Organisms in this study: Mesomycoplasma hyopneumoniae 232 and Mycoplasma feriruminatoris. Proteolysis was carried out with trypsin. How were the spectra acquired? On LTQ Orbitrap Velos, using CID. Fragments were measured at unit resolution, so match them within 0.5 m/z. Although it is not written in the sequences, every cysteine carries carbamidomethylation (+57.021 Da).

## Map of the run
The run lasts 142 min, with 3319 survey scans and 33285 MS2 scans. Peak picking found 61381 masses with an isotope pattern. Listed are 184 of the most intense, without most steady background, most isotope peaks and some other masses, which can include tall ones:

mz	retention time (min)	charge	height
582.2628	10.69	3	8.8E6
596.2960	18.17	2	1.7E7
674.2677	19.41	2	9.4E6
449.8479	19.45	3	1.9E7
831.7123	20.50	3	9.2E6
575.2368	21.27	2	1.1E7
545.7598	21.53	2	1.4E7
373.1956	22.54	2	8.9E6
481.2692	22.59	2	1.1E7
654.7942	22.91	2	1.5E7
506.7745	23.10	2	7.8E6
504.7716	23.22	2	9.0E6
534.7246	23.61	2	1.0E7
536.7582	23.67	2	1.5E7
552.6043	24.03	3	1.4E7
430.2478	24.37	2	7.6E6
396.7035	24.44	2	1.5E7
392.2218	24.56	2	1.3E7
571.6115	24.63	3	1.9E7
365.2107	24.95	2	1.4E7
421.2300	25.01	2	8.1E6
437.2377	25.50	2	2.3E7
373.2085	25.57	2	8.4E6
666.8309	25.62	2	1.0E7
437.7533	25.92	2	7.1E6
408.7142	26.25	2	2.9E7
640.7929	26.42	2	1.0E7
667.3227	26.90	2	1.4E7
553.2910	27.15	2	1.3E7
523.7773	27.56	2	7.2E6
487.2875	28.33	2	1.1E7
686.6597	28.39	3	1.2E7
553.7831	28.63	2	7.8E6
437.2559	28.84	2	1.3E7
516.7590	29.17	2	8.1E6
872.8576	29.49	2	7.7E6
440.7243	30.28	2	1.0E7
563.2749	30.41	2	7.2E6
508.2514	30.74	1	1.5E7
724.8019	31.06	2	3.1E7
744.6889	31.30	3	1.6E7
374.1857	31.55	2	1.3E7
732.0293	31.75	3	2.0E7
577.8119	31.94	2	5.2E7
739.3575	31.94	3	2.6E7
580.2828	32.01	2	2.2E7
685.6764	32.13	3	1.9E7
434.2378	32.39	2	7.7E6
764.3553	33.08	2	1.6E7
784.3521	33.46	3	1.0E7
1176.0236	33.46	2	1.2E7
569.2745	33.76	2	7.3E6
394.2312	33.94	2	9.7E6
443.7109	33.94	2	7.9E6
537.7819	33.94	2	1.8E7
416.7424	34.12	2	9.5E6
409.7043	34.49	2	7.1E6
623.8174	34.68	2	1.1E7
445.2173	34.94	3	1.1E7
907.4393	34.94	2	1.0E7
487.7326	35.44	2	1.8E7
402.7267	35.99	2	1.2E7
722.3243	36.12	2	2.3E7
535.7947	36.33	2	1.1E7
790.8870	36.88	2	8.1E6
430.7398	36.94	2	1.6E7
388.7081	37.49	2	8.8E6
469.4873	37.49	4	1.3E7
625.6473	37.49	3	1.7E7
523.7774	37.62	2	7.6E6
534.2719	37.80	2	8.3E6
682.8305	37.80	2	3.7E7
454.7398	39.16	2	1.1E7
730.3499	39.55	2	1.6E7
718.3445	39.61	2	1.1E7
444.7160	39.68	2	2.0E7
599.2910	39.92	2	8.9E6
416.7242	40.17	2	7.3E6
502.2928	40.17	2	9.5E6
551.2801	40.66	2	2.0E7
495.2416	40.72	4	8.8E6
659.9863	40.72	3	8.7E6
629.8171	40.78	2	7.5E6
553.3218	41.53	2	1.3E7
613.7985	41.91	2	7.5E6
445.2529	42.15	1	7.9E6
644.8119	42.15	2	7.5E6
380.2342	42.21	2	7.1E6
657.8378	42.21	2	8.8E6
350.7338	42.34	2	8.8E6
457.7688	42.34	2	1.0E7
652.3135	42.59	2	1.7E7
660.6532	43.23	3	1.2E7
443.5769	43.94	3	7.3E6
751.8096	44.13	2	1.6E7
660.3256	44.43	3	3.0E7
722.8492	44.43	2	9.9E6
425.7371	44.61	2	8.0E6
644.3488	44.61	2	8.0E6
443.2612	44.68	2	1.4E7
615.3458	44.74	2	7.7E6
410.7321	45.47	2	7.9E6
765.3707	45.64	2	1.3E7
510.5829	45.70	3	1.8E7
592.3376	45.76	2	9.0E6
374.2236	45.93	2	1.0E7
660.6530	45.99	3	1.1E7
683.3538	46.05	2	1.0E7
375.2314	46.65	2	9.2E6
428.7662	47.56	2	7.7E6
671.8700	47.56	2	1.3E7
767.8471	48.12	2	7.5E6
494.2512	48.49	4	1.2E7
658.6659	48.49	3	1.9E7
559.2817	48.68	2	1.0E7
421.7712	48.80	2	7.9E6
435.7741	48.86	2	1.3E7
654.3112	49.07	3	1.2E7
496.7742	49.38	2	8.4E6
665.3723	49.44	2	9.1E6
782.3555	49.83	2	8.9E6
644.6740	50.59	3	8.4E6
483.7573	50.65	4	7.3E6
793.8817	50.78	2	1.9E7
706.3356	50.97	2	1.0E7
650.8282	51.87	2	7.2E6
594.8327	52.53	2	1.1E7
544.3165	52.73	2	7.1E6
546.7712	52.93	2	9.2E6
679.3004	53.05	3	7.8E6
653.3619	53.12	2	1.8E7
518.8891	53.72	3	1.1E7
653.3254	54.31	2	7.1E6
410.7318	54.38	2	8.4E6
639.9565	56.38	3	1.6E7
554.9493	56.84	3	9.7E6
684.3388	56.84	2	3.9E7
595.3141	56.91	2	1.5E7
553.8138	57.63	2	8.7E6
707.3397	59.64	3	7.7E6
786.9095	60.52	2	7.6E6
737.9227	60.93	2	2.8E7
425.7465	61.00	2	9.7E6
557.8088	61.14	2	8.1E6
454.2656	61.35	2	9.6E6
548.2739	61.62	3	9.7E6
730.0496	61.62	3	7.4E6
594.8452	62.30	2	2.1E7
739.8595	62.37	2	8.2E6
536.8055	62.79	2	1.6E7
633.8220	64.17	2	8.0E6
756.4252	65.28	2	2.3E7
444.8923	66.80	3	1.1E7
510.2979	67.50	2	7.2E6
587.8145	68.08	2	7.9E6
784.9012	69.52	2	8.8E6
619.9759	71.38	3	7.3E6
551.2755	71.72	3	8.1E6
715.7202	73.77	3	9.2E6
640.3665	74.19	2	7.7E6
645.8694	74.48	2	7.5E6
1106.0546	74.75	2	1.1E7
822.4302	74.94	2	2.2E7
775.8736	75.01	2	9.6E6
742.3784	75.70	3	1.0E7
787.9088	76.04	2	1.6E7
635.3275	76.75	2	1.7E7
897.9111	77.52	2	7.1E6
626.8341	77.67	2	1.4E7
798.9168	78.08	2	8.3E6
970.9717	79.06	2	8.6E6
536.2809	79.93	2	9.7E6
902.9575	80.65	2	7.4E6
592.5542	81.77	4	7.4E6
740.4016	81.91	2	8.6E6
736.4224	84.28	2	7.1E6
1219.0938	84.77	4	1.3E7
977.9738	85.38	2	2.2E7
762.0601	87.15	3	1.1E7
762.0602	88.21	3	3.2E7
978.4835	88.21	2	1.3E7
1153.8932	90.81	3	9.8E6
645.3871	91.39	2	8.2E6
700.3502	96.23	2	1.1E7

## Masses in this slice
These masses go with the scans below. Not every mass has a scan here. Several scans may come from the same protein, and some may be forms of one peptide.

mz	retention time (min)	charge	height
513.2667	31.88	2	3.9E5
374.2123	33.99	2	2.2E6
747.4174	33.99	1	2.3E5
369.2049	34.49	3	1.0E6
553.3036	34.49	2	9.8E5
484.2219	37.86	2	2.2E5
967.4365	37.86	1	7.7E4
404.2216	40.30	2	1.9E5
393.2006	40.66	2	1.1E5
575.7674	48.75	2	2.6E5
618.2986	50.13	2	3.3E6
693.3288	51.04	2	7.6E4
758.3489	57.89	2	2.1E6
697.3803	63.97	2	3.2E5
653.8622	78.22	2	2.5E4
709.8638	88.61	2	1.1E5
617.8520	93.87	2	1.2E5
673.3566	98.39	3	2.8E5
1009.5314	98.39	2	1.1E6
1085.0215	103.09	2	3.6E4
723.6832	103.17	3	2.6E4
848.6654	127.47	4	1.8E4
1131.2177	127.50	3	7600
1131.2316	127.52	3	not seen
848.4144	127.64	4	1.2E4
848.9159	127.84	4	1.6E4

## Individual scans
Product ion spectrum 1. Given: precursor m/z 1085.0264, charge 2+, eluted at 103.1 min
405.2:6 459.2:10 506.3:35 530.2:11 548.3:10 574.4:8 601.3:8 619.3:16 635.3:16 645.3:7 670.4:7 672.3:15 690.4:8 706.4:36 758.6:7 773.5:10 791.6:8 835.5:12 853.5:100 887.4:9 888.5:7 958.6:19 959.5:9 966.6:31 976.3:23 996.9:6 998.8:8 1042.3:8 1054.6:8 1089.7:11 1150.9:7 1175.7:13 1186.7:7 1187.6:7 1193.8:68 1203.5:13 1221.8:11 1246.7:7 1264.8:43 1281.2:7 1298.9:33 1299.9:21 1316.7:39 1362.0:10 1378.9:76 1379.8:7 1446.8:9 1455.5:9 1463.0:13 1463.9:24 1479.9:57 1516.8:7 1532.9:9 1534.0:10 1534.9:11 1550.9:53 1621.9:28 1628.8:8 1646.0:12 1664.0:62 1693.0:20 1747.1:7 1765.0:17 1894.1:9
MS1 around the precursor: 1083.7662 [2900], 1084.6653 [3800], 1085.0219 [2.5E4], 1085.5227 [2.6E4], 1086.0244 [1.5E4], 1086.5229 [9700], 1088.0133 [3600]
Assigned peaks: 405.2 y3, 459.2 b4-H2O, 506.3 y4, 530.2 b5-H2O, 548.3 b5, 601.3 b6-H2O, 619.3 b6, 635.3 y5, 672.3 b7-H2O, 690.4 b7, 706.4 y6, 773.5 b8-H2O, 791.6 b8, 835.5 y7-H2O, 853.5 y7, 887.4 b9-H2O, 958.6 b10-H2O, 959.5 b10-H2O 13C, 966.6 y8, 976.3 y18-H2O++ or b10, 1089.7 b11, 1175.7 y10-H2O or a12, 1186.7 b12-NH3, 1193.8 y10, 1203.5 b12, 1246.7 y11-H2O, 1264.8 y11, 1298.9 b13-H2O, 1299.9 b13-H2O 13C, 1316.7 b13, 1378.9 y12, 1379.8 y12 13C, 1446.8 b14-NH3, 1463.9 b14, 1479.9 y13, 1516.8 b15-H2O, 1532.9 y14-H2O, 1534.0 y14-NH3, 1534.9 b15, 1550.9 y14, 1621.9 y15, 1646.0 b16-H2O, 1664.0 b16, 1693.0 y16, 1747.1 b17-H2O, 1765.0 b17, 1894.1 b18
Peptide matches:
1. EAEFAAATNALNIFAETEEK [99%]

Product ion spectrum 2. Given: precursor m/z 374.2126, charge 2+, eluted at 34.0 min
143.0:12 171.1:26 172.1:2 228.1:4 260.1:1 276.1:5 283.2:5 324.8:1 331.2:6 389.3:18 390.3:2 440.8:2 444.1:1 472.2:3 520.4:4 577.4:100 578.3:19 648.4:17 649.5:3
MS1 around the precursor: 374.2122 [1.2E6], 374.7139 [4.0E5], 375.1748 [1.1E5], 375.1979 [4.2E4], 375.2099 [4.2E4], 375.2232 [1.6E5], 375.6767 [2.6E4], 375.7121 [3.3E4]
Assigned peaks: 143.0 a2, 171.1 b2, 228.1 b3, 276.1 y2, 331.2 a4, 389.3 y3, 390.3 y3 13C, 472.2 b5, 520.4 y4, 577.4 y5, 578.3 y5 13C, 648.4 y6, 649.5 y6 13C
Peptide matches:
1. VAGMLTR [99%]

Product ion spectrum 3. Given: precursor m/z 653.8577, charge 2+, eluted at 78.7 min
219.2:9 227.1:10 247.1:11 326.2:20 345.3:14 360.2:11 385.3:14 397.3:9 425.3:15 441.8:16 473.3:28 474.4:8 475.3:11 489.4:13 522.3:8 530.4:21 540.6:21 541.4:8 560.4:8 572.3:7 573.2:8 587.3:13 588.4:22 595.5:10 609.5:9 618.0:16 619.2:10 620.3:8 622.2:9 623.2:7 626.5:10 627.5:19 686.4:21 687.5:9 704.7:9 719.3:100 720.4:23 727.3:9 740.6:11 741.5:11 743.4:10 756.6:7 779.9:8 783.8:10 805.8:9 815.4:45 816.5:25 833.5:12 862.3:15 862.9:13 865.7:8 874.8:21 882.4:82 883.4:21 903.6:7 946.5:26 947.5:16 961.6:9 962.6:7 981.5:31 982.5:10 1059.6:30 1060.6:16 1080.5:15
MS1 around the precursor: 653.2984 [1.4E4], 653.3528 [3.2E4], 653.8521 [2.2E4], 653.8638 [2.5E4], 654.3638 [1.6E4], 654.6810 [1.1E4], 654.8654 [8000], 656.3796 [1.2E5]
Assigned peaks: 219.2 a2, 247.1 b2, 345.3 y3, 360.2 b3, 473.3 y4 or b4-H2O, 530.4 y9++, 572.3 y5, 686.4 y6, 687.5 y6 13C, 815.4 y7, 816.5 y7 13C, 833.5 b7, 946.5 y8, 947.5 y8 13C, 961.6 b8, 1059.6 y9, 1060.6 y9 13C
Peptide matches:
1. FVLMENVQGLR via the M+1 peak [99%]

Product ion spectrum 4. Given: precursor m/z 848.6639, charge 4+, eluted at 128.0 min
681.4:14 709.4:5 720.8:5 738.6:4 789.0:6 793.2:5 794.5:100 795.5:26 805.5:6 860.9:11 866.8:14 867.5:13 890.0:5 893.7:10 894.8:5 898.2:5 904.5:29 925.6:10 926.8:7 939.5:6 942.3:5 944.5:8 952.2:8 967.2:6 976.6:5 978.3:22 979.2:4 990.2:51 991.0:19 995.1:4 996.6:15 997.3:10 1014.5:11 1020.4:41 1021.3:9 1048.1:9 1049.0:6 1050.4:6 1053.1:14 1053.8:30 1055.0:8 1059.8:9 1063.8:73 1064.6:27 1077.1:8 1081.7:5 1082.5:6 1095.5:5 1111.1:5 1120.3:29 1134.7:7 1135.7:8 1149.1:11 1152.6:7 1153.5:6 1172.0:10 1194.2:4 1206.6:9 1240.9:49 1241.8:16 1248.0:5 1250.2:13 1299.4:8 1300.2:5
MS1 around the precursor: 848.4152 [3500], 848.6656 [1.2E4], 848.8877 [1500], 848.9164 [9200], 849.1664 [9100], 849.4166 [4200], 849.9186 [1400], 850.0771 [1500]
Assigned peaks: 681.4 y6, 794.5 y7, 795.5 y7 13C, 893.7 y16++ or y8, 990.2 b16++, 1053.8 b27+++, 1063.8 b17++, 1095.5 y10, 1149.1 b19++, 1152.6 y11, 1153.5 y11 13C, 1206.6 b20++, 1250.2 b21++
Peptide matches:
1. SYNFIN[Deamidated]PDKPHYEMLEFLGDSVINYAVSK [40%]
2. SYN[Deamidated]FINPDKPHYEMLEFLGDSVINYAVSK [35%]
3. SYNFINPDKPHYEMLEFLGDSVINYAVSK via the M+1 peak [10%]

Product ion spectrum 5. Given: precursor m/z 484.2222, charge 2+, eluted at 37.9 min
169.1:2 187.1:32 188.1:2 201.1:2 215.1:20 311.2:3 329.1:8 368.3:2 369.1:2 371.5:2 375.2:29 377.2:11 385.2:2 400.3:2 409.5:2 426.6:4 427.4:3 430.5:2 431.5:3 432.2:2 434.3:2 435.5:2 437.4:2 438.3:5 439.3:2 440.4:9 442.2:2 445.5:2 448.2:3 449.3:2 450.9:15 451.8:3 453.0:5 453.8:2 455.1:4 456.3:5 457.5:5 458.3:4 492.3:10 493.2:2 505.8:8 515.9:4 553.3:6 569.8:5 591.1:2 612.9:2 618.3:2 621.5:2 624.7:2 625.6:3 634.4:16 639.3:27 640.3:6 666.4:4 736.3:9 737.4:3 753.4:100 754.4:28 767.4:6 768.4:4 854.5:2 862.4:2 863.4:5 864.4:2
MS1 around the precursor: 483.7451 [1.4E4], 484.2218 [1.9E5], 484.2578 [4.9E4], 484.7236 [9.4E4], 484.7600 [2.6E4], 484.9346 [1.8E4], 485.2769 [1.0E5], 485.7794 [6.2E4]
Assigned peaks: 187.1 a2, 215.1 b2, 311.2 b3-H2O, 329.1 b3, 377.2 y3, 448.2 a4, 492.3 y4, 493.2 y4 13C, 639.3 y5, 640.3 y5 13C, 736.3 y6-NH3, 737.4 y6-NH3 13C, 753.4 y6, 754.4 y6 13C
Peptide matches:
1. DVNFDTEK [98%]

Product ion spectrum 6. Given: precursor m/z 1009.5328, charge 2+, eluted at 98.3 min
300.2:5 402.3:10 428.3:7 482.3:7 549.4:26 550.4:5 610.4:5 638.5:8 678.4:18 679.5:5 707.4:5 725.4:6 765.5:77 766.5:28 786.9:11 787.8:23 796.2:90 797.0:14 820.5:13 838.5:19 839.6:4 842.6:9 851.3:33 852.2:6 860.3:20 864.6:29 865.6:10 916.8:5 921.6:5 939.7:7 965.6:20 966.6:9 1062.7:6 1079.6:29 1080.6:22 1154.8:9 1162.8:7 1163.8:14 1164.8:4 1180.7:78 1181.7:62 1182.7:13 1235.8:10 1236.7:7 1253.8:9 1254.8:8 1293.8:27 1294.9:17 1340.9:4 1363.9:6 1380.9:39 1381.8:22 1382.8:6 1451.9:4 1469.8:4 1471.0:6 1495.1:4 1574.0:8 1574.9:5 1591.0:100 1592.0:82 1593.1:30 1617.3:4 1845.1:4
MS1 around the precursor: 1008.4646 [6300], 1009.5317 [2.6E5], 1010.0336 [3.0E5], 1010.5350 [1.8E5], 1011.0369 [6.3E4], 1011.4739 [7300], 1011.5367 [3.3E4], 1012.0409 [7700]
Assigned peaks: 300.2 b3, 402.3 y3, 428.3 b4, 549.4 y4, 550.4 y4 13C, 610.4 a6, 638.5 b6, 678.4 y5, 679.5 y5 13C, 707.4 b7-H2O, 725.4 b7, 765.5 y6, 766.5 y6 13C, 796.2 y14++, 820.5 b8-H2O, 838.5 b8, 839.6 b8 13C, 851.3 y15-H2O++, 860.3 y15++, 864.6 y7, 865.6 y7 13C, 916.8 y16++, 921.6 b9-H2O, 939.7 b9, 965.6 y8, 966.6 y8 13C, 1062.7 y9-NH3, 1079.6 y9, 1080.6 y9 13C, 1154.8 b11, 1162.8 y10-H2O, 1180.7 y10, 1181.7 y10 13C, 1235.8 b12-H2O, 1253.8 b12, 1254.8 b12 13C, 1293.8 y11, 1294.9 y11 13C, 1340.9 b13, 1363.9 y12-NH3, 1380.9 y12, 1381.8 y12 13C, 1451.9 b14-H2O, 1469.8 b14, 1574.0 y14-NH3, 1574.9 y14-NH3 13C, 1591.0 y14, 1592.0 y14 13C
Peptide matches:
1. DALQPLSITNTVSEFNIR [99%]

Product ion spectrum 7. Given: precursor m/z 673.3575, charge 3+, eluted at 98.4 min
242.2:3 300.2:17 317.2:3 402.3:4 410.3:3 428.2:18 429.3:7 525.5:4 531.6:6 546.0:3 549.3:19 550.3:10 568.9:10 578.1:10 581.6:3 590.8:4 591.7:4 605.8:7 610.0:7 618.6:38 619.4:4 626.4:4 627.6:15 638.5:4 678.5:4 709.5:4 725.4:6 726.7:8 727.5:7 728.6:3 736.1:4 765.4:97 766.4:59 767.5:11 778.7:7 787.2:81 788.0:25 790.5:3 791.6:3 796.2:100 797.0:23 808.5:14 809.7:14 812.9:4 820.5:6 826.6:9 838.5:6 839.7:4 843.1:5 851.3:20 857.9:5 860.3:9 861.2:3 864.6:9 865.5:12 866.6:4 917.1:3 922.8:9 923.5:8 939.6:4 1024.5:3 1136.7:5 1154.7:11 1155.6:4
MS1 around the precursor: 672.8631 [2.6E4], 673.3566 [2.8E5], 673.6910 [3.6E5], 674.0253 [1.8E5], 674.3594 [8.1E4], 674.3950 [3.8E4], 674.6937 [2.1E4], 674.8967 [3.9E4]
The same neutral mass as scan 6, at another charge and at about the same time. Shared peaks include scan 6's b11, y3, y4, y5, y6, y7, y14++ and y15++.
Assigned peaks: 300.2 b3, 402.3 y3, 410.3 b4-H2O, 428.2 b4, 429.3 b4 13C, 549.3 y4, 568.9 b11-H2O++, 578.1 b11++, 590.8 y10++, 618.6 b12-H2O++, 627.6 b12++, 678.5 y5, 725.4 b7, 765.4 y6, 766.4 y6 13C, 787.2 y14-H2O++, 796.2 y14++, 820.5 b8-H2O, 838.5 b8, 839.7 b8 13C, 860.3 y15++, 864.6 y7, 922.8 b17++, 939.6 b9, 1154.7 b11, 1155.6 b11 13C
Peptide matches:
1. DALQPLSITNTVSEFNIR [99%]

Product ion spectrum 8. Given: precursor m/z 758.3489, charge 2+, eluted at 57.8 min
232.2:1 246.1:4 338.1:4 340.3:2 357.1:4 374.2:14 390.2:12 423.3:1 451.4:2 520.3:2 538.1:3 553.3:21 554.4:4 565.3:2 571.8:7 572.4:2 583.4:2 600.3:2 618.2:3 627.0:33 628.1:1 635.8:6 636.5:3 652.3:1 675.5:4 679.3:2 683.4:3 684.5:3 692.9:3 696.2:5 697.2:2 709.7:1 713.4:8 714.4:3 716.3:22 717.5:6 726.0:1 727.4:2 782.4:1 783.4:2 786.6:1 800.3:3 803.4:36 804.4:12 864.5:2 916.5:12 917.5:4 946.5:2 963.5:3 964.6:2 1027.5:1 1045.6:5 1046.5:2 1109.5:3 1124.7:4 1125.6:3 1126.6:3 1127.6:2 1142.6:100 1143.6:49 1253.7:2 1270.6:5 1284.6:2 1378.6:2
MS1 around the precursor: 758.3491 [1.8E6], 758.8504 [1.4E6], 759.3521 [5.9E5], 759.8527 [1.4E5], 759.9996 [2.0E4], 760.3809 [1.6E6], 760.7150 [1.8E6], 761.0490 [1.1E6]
Assigned peaks: 232.2 y2, 246.1 b2, 357.1 b3-NH3, 374.2 b3, 390.2 y4, 553.3 y5, 554.4 y5 13C, 571.8 y10++, 600.3 b5, 627.0 y11-H2O++, 635.8 y11++, 692.9 y12++, 713.4 b6, 714.4 b6 13C, 716.3 y6, 717.5 y6 13C, 782.4 b7-H2O, 800.3 b7, 803.4 y7, 804.4 y7 13C, 916.5 y8, 917.5 y8 13C, 963.5 b8, 964.6 b8 13C, 1045.6 y9, 1046.5 y9 13C, 1109.5 b9-NH3, 1124.7 y10-H2O, 1126.6 b9, 1127.6 b9 13C, 1142.6 y10, 1143.6 y10 13C, 1253.7 y11-NH3, 1270.6 y11, 1284.6 b11
Peptide matches:
1. MNQPELSYYGTGR [99%]

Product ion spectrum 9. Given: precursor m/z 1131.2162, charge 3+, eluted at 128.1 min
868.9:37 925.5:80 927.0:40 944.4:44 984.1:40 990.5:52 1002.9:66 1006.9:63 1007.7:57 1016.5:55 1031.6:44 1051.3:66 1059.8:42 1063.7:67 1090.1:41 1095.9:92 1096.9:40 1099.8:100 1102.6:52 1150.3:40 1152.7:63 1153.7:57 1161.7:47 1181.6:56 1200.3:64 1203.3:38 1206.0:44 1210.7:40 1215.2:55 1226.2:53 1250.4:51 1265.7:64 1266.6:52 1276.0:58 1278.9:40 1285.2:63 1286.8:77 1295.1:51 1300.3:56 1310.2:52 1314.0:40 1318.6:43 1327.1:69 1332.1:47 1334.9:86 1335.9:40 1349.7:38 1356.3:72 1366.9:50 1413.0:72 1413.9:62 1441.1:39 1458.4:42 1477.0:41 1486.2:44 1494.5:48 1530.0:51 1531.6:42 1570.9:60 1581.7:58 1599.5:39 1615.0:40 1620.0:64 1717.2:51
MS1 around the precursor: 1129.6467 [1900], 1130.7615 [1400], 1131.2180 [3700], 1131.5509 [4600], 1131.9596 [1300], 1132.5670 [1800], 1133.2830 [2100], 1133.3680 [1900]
Assigned peaks: 868.9 b14++, 925.5 b15++, 1063.7 b17++, 1206.0 b20++, 1278.9 y22++, 1327.1 y23++
Peptide matches:
1. SYNFINPDKPHYEMLEFLGDSVIN[Deamidated]YAVSK [35%]
2. SYNFINPDKPHYEMLEFLGDSVINYAVSK via the M+1 peak [10%]

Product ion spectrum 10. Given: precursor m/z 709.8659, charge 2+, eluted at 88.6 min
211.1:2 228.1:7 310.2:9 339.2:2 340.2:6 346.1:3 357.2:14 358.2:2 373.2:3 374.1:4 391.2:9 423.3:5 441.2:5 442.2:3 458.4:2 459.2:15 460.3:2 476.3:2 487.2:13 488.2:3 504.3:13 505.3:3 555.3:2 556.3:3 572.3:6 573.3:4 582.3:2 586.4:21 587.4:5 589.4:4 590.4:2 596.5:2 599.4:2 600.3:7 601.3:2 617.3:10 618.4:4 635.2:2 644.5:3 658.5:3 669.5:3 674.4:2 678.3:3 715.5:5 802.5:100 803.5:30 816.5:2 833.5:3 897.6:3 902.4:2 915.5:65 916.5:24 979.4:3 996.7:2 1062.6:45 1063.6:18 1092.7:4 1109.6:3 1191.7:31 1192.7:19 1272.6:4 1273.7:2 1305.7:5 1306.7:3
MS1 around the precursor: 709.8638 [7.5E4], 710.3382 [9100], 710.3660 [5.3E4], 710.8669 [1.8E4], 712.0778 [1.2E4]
Assigned peaks: 211.1 b2-NH3, 228.1 b2, 310.2 y2, 339.2 b3-H2O, 340.2 b3-NH3, 357.2 b3, 423.3 y3, 458.4 y7++, 476.3 a4, 487.2 b4-NH3, 488.2 b4-NH3 13C, 504.3 b4, 505.3 b4 13C, 586.4 y4, 587.4 y4 13C, 589.4 a5, 596.5 y9++, 599.4 b5-H2O, 600.3 b5-NH3, 601.3 b5-NH3 13C, 617.3 b5, 618.4 b5 13C, 715.5 y5, 802.5 y6, 803.5 y6 13C, 816.5 b7-NH3, 833.5 b7, 897.6 y7-H2O, 915.5 y7, 916.5 y7 13C, 979.4 b8-NH3, 996.7 b8, 1062.6 y8, 1063.6 y8 13C, 1092.7 b9-NH3, 1109.6 b9, 1191.7 y9, 1192.7 y9 13C, 1272.6 b10, 1273.7 b10 13C, 1305.7 y10, 1306.7 y10 13C
Peptide matches:
1. LNEFLSEYLYK [99%]

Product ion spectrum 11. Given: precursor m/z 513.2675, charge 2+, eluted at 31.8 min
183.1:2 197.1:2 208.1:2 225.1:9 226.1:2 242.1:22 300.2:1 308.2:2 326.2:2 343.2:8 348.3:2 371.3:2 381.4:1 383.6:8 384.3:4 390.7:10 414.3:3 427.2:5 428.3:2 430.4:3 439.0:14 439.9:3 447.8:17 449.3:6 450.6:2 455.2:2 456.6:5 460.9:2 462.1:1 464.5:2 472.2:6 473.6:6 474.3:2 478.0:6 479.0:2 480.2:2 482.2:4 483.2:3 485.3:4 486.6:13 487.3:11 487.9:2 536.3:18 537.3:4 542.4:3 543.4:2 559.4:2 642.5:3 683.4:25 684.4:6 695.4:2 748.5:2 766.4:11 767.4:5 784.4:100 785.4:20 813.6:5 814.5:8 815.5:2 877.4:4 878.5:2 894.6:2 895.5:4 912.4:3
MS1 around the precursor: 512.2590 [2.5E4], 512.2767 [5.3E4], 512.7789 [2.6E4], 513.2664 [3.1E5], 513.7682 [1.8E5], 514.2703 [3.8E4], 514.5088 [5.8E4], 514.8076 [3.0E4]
Assigned peaks: 225.1 b2-NH3 or y4++, 242.1 b2, 326.2 b3-NH3, 343.2 b3, 348.3 y3, 447.8 y8-H2O++, 449.3 y4, 472.2 b4-H2O, 536.3 y5, 537.3 y5 13C, 683.4 y6, 684.4 y6 13C, 766.4 y7-H2O, 784.4 y7, 785.4 y7 13C, 895.5 y8-NH3, 912.4 y8
Peptide matches:
1. IQTFSTSNK [99%]

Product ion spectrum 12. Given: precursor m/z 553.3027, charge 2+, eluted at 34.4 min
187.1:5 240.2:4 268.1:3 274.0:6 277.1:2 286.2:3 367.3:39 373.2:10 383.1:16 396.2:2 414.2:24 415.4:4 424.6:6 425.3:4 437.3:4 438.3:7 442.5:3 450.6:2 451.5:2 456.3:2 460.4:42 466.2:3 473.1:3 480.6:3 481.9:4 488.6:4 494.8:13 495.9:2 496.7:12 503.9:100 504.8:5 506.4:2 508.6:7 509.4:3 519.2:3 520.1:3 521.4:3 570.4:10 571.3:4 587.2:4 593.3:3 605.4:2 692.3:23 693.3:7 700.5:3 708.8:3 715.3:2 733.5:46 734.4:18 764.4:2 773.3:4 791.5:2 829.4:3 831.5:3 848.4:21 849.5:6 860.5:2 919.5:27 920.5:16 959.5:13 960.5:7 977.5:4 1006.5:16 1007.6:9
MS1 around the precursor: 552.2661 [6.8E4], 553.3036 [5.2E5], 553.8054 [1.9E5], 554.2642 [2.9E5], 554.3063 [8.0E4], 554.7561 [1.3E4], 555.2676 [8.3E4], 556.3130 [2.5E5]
Assigned peaks: 187.1 b2, 240.2 b3-H2O, 367.3 y6++, 373.2 b4, 396.2 y4-H2O, 414.2 y4, 415.4 y4 13C, 460.4 y8++, 494.8 y9-H2O++, 503.9 y9++, 570.4 y5, 571.3 y5 13C, 692.3 b6, 693.3 b6 13C, 733.5 y6, 734.4 y6 13C, 829.4 b8-NH3, 831.5 y7-NH3, 848.4 y7, 849.5 y7 13C, 919.5 y8, 920.5 y8 13C, 959.5 b9, 960.5 b9 13C, 1006.5 y9, 1007.6 y9 13C
Peptide matches:
1. VSADYRPGLK [99%]

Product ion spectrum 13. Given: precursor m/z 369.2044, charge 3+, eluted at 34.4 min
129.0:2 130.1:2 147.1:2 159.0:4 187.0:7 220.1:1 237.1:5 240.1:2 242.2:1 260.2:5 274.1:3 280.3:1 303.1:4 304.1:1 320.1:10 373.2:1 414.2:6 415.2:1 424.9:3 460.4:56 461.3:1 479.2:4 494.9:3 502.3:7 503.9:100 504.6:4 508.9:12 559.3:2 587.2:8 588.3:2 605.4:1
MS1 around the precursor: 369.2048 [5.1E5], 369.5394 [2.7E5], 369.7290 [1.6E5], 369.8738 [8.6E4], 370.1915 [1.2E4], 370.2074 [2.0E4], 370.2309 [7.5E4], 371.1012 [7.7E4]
The same neutral mass as scan 12, in a different charge state and at about the same time. The peaks in common include scan 12's b2, y4, y8++ and y9++.
Assigned peaks: 129.0 y1-H2O, 187.0 b2, 240.1 b3-H2O, 260.2 y2, 414.2 y4, 415.2 y4 13C, 424.9 y7++, 460.4 y8++, 503.9 y9++
Peptide matches:
1. VSADYRPGLK [99%]

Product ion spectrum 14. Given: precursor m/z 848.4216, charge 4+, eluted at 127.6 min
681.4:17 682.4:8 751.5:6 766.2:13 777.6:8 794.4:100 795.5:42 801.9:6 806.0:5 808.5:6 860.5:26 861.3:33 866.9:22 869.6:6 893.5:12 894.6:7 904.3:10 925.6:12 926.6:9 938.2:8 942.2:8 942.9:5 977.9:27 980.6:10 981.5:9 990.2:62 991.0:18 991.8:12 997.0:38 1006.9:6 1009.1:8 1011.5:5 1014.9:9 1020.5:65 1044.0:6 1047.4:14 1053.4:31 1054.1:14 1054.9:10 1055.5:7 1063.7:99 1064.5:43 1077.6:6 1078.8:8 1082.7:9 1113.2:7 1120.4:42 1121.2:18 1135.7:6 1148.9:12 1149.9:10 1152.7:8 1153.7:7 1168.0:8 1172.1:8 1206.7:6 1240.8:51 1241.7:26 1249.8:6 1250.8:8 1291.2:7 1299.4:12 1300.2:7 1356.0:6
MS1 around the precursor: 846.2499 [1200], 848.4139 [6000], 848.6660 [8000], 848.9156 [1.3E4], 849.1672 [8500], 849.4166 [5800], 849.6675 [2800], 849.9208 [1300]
Assigned peaks: 681.4 y6, 682.4 y6 13C, 794.4 y7, 795.5 y7 13C, 893.5 y8 or y16++, 904.3 b23+++, 925.6 b15++, 980.6 y9, 990.2 b16++, 1020.5 b26+++, 1053.4 b27+++, 1063.7 b17++, 1077.6 y10-H2O, 1120.4 b18++, 1148.9 b19++, 1152.7 y11, 1153.7 y11 13C, 1240.8 b21-H2O++, 1249.8 b21++, 1299.4 b22++
Peptide matches:
1. SYNFINPDKPHYEMLEFLGDSVINYAVSK [85%]

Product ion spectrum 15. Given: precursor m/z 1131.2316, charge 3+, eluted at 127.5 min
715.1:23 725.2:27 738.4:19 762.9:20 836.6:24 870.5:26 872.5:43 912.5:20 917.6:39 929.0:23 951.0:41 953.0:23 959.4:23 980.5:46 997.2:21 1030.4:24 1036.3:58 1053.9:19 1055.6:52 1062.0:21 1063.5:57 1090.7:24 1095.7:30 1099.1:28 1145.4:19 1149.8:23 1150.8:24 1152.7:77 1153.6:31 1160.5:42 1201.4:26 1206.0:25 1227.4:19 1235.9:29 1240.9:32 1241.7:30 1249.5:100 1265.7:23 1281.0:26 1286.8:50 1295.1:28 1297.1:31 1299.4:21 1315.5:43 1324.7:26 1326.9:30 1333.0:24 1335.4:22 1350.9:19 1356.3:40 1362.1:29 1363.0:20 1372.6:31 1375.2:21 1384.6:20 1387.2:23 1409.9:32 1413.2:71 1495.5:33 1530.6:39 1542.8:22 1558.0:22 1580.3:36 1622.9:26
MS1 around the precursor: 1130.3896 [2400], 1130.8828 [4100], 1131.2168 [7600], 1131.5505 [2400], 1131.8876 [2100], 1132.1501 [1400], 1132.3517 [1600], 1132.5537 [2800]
Assigned peaks: 836.6 b7, 980.5 y9, 1063.5 b17++, 1095.7 y10, 1152.7 y11, 1153.6 y11 13C, 1206.0 b20++, 1249.5 b21++, 1265.7 y12, 1299.4 b22++, 1326.9 y23++, 1622.9 b28++
Peptide matches:
1. SYNFINPDKPHYEMLEFLGDSVINYAVSK via the M+1 peak [90%]

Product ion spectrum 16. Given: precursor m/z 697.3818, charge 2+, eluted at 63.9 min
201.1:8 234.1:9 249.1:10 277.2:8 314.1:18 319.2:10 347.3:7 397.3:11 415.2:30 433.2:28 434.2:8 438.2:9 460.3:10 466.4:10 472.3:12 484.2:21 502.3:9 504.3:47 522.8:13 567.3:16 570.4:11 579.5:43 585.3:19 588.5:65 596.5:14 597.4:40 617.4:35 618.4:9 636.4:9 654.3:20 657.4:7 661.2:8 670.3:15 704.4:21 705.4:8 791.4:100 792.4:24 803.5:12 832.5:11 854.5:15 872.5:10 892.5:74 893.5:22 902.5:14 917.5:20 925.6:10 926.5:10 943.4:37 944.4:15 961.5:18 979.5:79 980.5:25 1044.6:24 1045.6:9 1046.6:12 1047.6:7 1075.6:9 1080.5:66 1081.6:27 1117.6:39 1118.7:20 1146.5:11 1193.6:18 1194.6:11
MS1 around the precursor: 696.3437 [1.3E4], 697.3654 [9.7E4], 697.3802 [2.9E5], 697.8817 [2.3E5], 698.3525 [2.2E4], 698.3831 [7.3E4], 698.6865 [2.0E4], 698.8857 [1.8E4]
Assigned peaks: 201.1 b2, 314.1 b3, 319.2 y3, 397.3 b4-H2O, 415.2 b4, 433.2 y4, 434.2 y4 13C, 484.2 b5-H2O, 502.3 b5, 504.3 y5, 585.3 b6-H2O, 588.5 y12-H2O++, 597.4 y12++, 617.4 y6, 618.4 y6 13C, 704.4 y7, 705.4 y7 13C, 791.4 y8, 792.4 y8 13C, 872.5 b9-H2O, 892.5 y9, 893.5 y9 13C, 943.4 b10-H2O, 944.4 b10-H2O 13C, 961.5 b10, 979.5 y10, 980.5 y10 13C, 1075.6 b11, 1080.5 y11, 1081.6 y11 13C, 1146.5 b12, 1193.6 y12, 1194.6 y12 13C
Peptide matches:
1. SLLTSTSSLANATK [99%]

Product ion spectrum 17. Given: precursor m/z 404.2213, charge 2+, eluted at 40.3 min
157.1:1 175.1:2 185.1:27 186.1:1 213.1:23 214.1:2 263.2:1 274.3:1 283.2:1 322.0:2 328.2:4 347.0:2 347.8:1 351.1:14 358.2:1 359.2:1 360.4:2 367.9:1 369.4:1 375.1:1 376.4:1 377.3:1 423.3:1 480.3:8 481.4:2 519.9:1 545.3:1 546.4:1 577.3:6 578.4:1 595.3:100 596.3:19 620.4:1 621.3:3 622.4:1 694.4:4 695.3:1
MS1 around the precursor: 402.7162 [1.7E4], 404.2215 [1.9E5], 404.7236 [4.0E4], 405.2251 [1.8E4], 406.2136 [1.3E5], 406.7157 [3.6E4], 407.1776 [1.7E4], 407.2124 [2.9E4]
Assigned peaks: 185.1 a2, 213.1 b2, 328.2 b3, 480.3 y4, 481.4 y4 13C, 577.3 y5-H2O, 578.4 y5-H2O 13C, 595.3 y5, 596.3 y5 13C, 694.4 y6, 695.3 y6 13C
Peptide matches:
1. LVDGTFR [99%]

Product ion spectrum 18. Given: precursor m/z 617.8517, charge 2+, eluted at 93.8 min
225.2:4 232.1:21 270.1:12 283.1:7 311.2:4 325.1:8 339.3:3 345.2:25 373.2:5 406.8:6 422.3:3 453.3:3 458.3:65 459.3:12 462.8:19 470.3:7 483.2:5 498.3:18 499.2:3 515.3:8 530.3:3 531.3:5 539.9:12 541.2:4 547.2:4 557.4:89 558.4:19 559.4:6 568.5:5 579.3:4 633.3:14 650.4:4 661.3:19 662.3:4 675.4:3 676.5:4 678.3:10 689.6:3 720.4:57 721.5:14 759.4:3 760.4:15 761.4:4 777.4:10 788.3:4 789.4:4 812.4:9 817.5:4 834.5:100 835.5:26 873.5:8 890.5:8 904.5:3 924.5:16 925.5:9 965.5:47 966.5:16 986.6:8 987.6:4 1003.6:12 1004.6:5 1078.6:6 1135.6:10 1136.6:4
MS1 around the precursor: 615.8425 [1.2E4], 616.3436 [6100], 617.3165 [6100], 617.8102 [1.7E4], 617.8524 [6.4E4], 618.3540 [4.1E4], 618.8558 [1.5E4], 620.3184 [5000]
Assigned peaks: 232.1 y2, 270.1 b3, 345.2 y3, 373.2 a4, 458.3 y4, 459.3 y4 13C, 498.3 b5-NH3, 499.2 b5-NH3 13C, 515.3 b5, 539.9 y9++, 557.4 y5, 558.4 y5 13C, 568.5 y10++, 650.4 a6, 661.3 b6-NH3, 662.3 b6-NH3 13C, 678.3 b6, 720.4 y6, 721.5 y6 13C, 759.4 b7-H2O, 760.4 b7-NH3, 761.4 b7-NH3 13C, 777.4 b7, 817.5 y7-NH3, 834.5 y7, 835.5 y7 13C, 873.5 b8-NH3, 890.5 b8, 965.5 y8, 966.5 y8 13C, 986.6 b9-NH3, 987.6 b9-NH3 13C, 1003.6 b9, 1004.6 b9 13C, 1078.6 y9, 1135.6 y10, 1136.6 y10 13C
Peptide matches:
1. VGLMNYVLLGR [99%]

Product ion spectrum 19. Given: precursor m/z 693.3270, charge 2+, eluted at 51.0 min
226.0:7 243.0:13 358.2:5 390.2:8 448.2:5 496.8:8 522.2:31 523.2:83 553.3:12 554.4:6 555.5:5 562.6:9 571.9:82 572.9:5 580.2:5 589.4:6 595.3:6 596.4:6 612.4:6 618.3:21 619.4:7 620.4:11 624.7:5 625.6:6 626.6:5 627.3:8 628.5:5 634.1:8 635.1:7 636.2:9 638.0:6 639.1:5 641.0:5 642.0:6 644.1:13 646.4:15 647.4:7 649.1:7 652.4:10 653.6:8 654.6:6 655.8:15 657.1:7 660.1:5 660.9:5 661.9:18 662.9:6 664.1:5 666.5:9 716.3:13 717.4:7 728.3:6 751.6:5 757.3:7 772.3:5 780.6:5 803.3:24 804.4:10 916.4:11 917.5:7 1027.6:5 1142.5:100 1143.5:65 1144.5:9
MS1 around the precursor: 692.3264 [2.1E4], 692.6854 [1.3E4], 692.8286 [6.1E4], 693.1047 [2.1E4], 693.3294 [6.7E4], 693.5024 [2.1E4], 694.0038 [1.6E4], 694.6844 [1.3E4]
Assigned peaks: 226.0 b2-NH3, 243.0 b2, 390.2 y4, 523.2 y9++, 553.3 y5, 571.9 y10++, 716.3 y6, 717.4 y6 13C, 803.3 y7, 804.4 y7 13C, 916.4 y8, 917.5 y8 13C, 1142.5 y10, 1143.5 y10 13C
Peptide matches:
1. NQPELSYYGTGR via the M+1 peak [98%]

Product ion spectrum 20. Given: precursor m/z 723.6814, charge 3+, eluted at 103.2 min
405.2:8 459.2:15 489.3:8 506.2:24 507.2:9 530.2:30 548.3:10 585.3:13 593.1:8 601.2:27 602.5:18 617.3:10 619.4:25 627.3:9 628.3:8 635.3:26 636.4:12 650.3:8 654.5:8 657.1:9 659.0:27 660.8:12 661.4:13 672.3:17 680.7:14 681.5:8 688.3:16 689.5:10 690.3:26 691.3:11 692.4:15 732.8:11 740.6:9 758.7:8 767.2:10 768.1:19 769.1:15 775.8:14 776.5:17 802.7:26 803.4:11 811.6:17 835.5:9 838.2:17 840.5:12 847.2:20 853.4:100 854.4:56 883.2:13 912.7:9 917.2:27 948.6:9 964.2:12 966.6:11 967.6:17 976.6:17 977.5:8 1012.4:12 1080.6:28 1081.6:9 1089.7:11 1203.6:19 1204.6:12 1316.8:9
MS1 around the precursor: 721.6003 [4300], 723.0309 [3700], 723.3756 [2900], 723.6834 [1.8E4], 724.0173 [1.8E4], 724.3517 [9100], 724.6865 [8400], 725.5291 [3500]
Same neutral mass as scan 1, at another charge and at about the same time. Recurring here: that scan's b7, b12, b13, y3, y4, y5, y7 and y8.
Assigned peaks: 405.2 y3, 459.2 b4-H2O, 506.2 y4, 507.2 y4 13C, 548.3 b5, 617.3 y5-H2O, 619.4 b6, 635.3 y5, 636.4 y5 13C, 659.0 b13++, 688.3 y6-H2O, 690.3 b7, 691.3 b7 13C, 740.6 y13++, 768.1 b15++, 811.6 y15++, 847.2 y16++, 853.4 y7, 854.4 y7 13C, 883.2 b17++, 966.6 y8, 1080.6 y9, 1081.6 y9 13C, 1203.6 b12, 1204.6 b12 13C, 1316.8 b13
Peptide matches:
1. EAEFAAATNALNIFAETEEK [99%]

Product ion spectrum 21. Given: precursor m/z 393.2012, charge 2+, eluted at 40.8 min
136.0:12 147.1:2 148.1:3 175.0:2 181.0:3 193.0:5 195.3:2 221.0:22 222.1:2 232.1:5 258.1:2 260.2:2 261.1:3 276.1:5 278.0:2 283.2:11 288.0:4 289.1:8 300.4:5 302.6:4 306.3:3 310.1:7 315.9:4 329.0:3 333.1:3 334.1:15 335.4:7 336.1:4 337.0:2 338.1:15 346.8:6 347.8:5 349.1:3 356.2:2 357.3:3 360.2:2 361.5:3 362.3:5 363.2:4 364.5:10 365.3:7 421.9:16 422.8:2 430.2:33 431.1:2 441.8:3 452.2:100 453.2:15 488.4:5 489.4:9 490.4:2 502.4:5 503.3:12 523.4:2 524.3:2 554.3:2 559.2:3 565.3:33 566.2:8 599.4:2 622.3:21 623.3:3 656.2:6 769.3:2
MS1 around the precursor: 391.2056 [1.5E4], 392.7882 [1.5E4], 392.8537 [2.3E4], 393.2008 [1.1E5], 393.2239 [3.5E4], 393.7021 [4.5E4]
Assigned peaks: 175.0 y1, 221.0 b2, 232.1 y2, 283.2 y5++, 334.1 b3, 452.2 y4, 453.2 y4 13C, 565.3 y5, 566.2 y5 13C, 622.3 y6, 623.3 y6 13C
Peptide matches:
1. YGIGYGR [80%]

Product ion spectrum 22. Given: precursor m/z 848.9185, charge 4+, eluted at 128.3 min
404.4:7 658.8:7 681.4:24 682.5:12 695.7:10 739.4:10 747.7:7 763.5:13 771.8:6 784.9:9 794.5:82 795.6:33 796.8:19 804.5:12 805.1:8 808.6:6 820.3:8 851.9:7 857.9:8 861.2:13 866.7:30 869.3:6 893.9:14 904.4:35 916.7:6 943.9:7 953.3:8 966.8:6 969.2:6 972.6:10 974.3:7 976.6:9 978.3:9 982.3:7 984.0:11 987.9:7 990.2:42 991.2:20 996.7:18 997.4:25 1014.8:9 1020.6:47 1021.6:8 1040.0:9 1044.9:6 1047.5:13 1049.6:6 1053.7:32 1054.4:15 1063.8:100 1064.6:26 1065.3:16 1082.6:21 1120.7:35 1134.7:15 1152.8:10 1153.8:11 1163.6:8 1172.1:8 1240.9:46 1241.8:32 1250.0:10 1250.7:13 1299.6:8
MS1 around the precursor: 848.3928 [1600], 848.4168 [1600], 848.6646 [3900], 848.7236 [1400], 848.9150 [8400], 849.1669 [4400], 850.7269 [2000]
Assigned peaks: 404.4 y4, 681.4 y6, 682.5 y6 13C, 739.4 b12++ or y19+++, 794.5 y7, 795.6 y7 13C, 820.3 b7-NH3, 869.3 b14++, 893.9 y16++ or y8, 990.2 b16++, 1020.6 b26+++, 1040.0 y18++, 1053.7 b27+++, 1063.8 b17++, 1120.7 b18++, 1134.7 y11-H2O, 1152.8 y11, 1250.0 b21++, 1299.6 b22++
Peptide matches:
1. SYN[Deamidated]FINPDKPHYEMLEFLGDSVINYAVSK via the M+1 peak [45%]
2. SYNFIN[Deamidated]PDKPHYEMLEFLGDSVINYAVSK via the M+1 peak [35%]
3. SYNFINPDKPHYEMLEFLGDSVINYAVSK via the M+2 peak [10%]
Either deamidation, or the instrument picked a heavier isotope.

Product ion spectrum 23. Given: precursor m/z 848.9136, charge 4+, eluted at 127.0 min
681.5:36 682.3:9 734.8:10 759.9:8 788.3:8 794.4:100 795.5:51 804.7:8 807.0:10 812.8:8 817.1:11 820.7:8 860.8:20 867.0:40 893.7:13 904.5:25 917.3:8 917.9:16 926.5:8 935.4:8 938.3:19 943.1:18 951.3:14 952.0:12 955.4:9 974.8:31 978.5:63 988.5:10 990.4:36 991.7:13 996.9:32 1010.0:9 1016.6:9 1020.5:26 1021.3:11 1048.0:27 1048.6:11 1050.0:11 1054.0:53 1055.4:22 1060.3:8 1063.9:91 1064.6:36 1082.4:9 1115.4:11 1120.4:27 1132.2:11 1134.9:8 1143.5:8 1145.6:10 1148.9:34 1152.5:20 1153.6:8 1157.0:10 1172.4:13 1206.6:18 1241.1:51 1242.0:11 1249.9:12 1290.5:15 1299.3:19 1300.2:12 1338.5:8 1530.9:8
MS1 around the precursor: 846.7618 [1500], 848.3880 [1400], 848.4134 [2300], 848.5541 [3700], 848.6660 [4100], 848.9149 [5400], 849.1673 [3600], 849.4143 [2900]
Assigned peaks: 681.5 y6, 682.3 y6 13C, 794.4 y7, 795.5 y7 13C, 867.0 b22+++, 893.7 y16++ or y8, 935.4 b8-NH3, 990.4 b16++, 996.9 b25+++, 1063.9 b17++, 1120.4 b18++, 1148.9 b19++, 1152.5 y11, 1153.6 y11 13C, 1157.0 y20++, 1206.6 b20++, 1241.1 b21-H2O++, 1249.9 b21++
Peptide matches:
1. SYN[Deamidated]FINPDKPHYEMLEFLGDSVINYAVSK via the M+1 peak [45%]
2. SYNFIN[Deamidated]PDKPHYEMLEFLGDSVINYAVSK via the M+1 peak [45%]

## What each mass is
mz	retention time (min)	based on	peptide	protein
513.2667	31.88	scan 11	IQTFSTSNK	rnc
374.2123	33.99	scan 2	VAGMLTR	rpsI
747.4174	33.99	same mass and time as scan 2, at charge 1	VAGMLTR	rpsI
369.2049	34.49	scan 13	VSADYRPGLK	rpsI
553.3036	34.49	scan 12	VSADYRPGLK	rpsI
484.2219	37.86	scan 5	DVNFDTEK	rnc
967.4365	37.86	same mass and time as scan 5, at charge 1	DVNFDTEK	rnc
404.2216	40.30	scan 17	LVDGTFR	rnc
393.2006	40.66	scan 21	YGIGYGR (uncertain)	rnc, if the peptide is right
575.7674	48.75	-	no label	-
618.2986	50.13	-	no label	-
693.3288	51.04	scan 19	NQPELSYYGTGR via the M+1 peak	rpsI
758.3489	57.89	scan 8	MNQPELSYYGTGR	rpsI
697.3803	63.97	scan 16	SLLTSTSSLANATK	rnc
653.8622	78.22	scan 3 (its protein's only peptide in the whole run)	FVLMENVQGLR via the M+1 peak	mhp633 (rests on one peptide)
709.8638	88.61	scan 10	LNEFLSEYLYK	rnc
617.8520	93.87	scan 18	VGLMNYVLLGR	rnc
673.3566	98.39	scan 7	DALQPLSITNTVSEFNIR	rpsI
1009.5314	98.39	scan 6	DALQPLSITNTVSEFNIR	rpsI
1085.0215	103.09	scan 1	EAEFAAATNALNIFAETEEK	rnc
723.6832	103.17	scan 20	EAEFAAATNALNIFAETEEK	rnc
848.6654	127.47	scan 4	SYNFIN[Deamidated]PDKPHYEMLEFLGDSVINYAVSK (modification uncertain)	rnc
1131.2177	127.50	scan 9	SYNFINPDKPHYEMLEFLGDSVIN[Deamidated]YAVSK (only a guess)	rnc, if the peptide is right
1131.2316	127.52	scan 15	SYNFINPDKPHYEMLEFLGDSVINYAVSK via the M+1 peak	rnc
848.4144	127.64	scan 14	SYNFINPDKPHYEMLEFLGDSVINYAVSK	rnc
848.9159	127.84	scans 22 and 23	SYN[Deamidated]FINPDKPHYEMLEFLGDSVINYAVSK via the M+1 peak (uncertain)	rnc

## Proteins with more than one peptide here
- Scans 1, 4, 5, 10, 11, 14, 15, 16, 17, 18, 20, 22 and 23: 8 peptides of Ribonuclease 3 (rnc, A0A223MAM7, Mesomycoplasma hyopneumoniae). These scans cover residues 32-60, 78-91, 93-103, 135-153, 166-174, 182-188 and 208-227 of its 227 residues. Scans 9 and 21 may belong here too.
- Scans 2, 6, 7, 8, 12, 13 and 19: 5 peptides of Small ribosomal subunit protein uS9 (rpsI, Q5ZZN6, Mesomycoplasma hyopneumoniae). These scans cover residues 1-13, 49-66 and 92-108 of its 132 residues.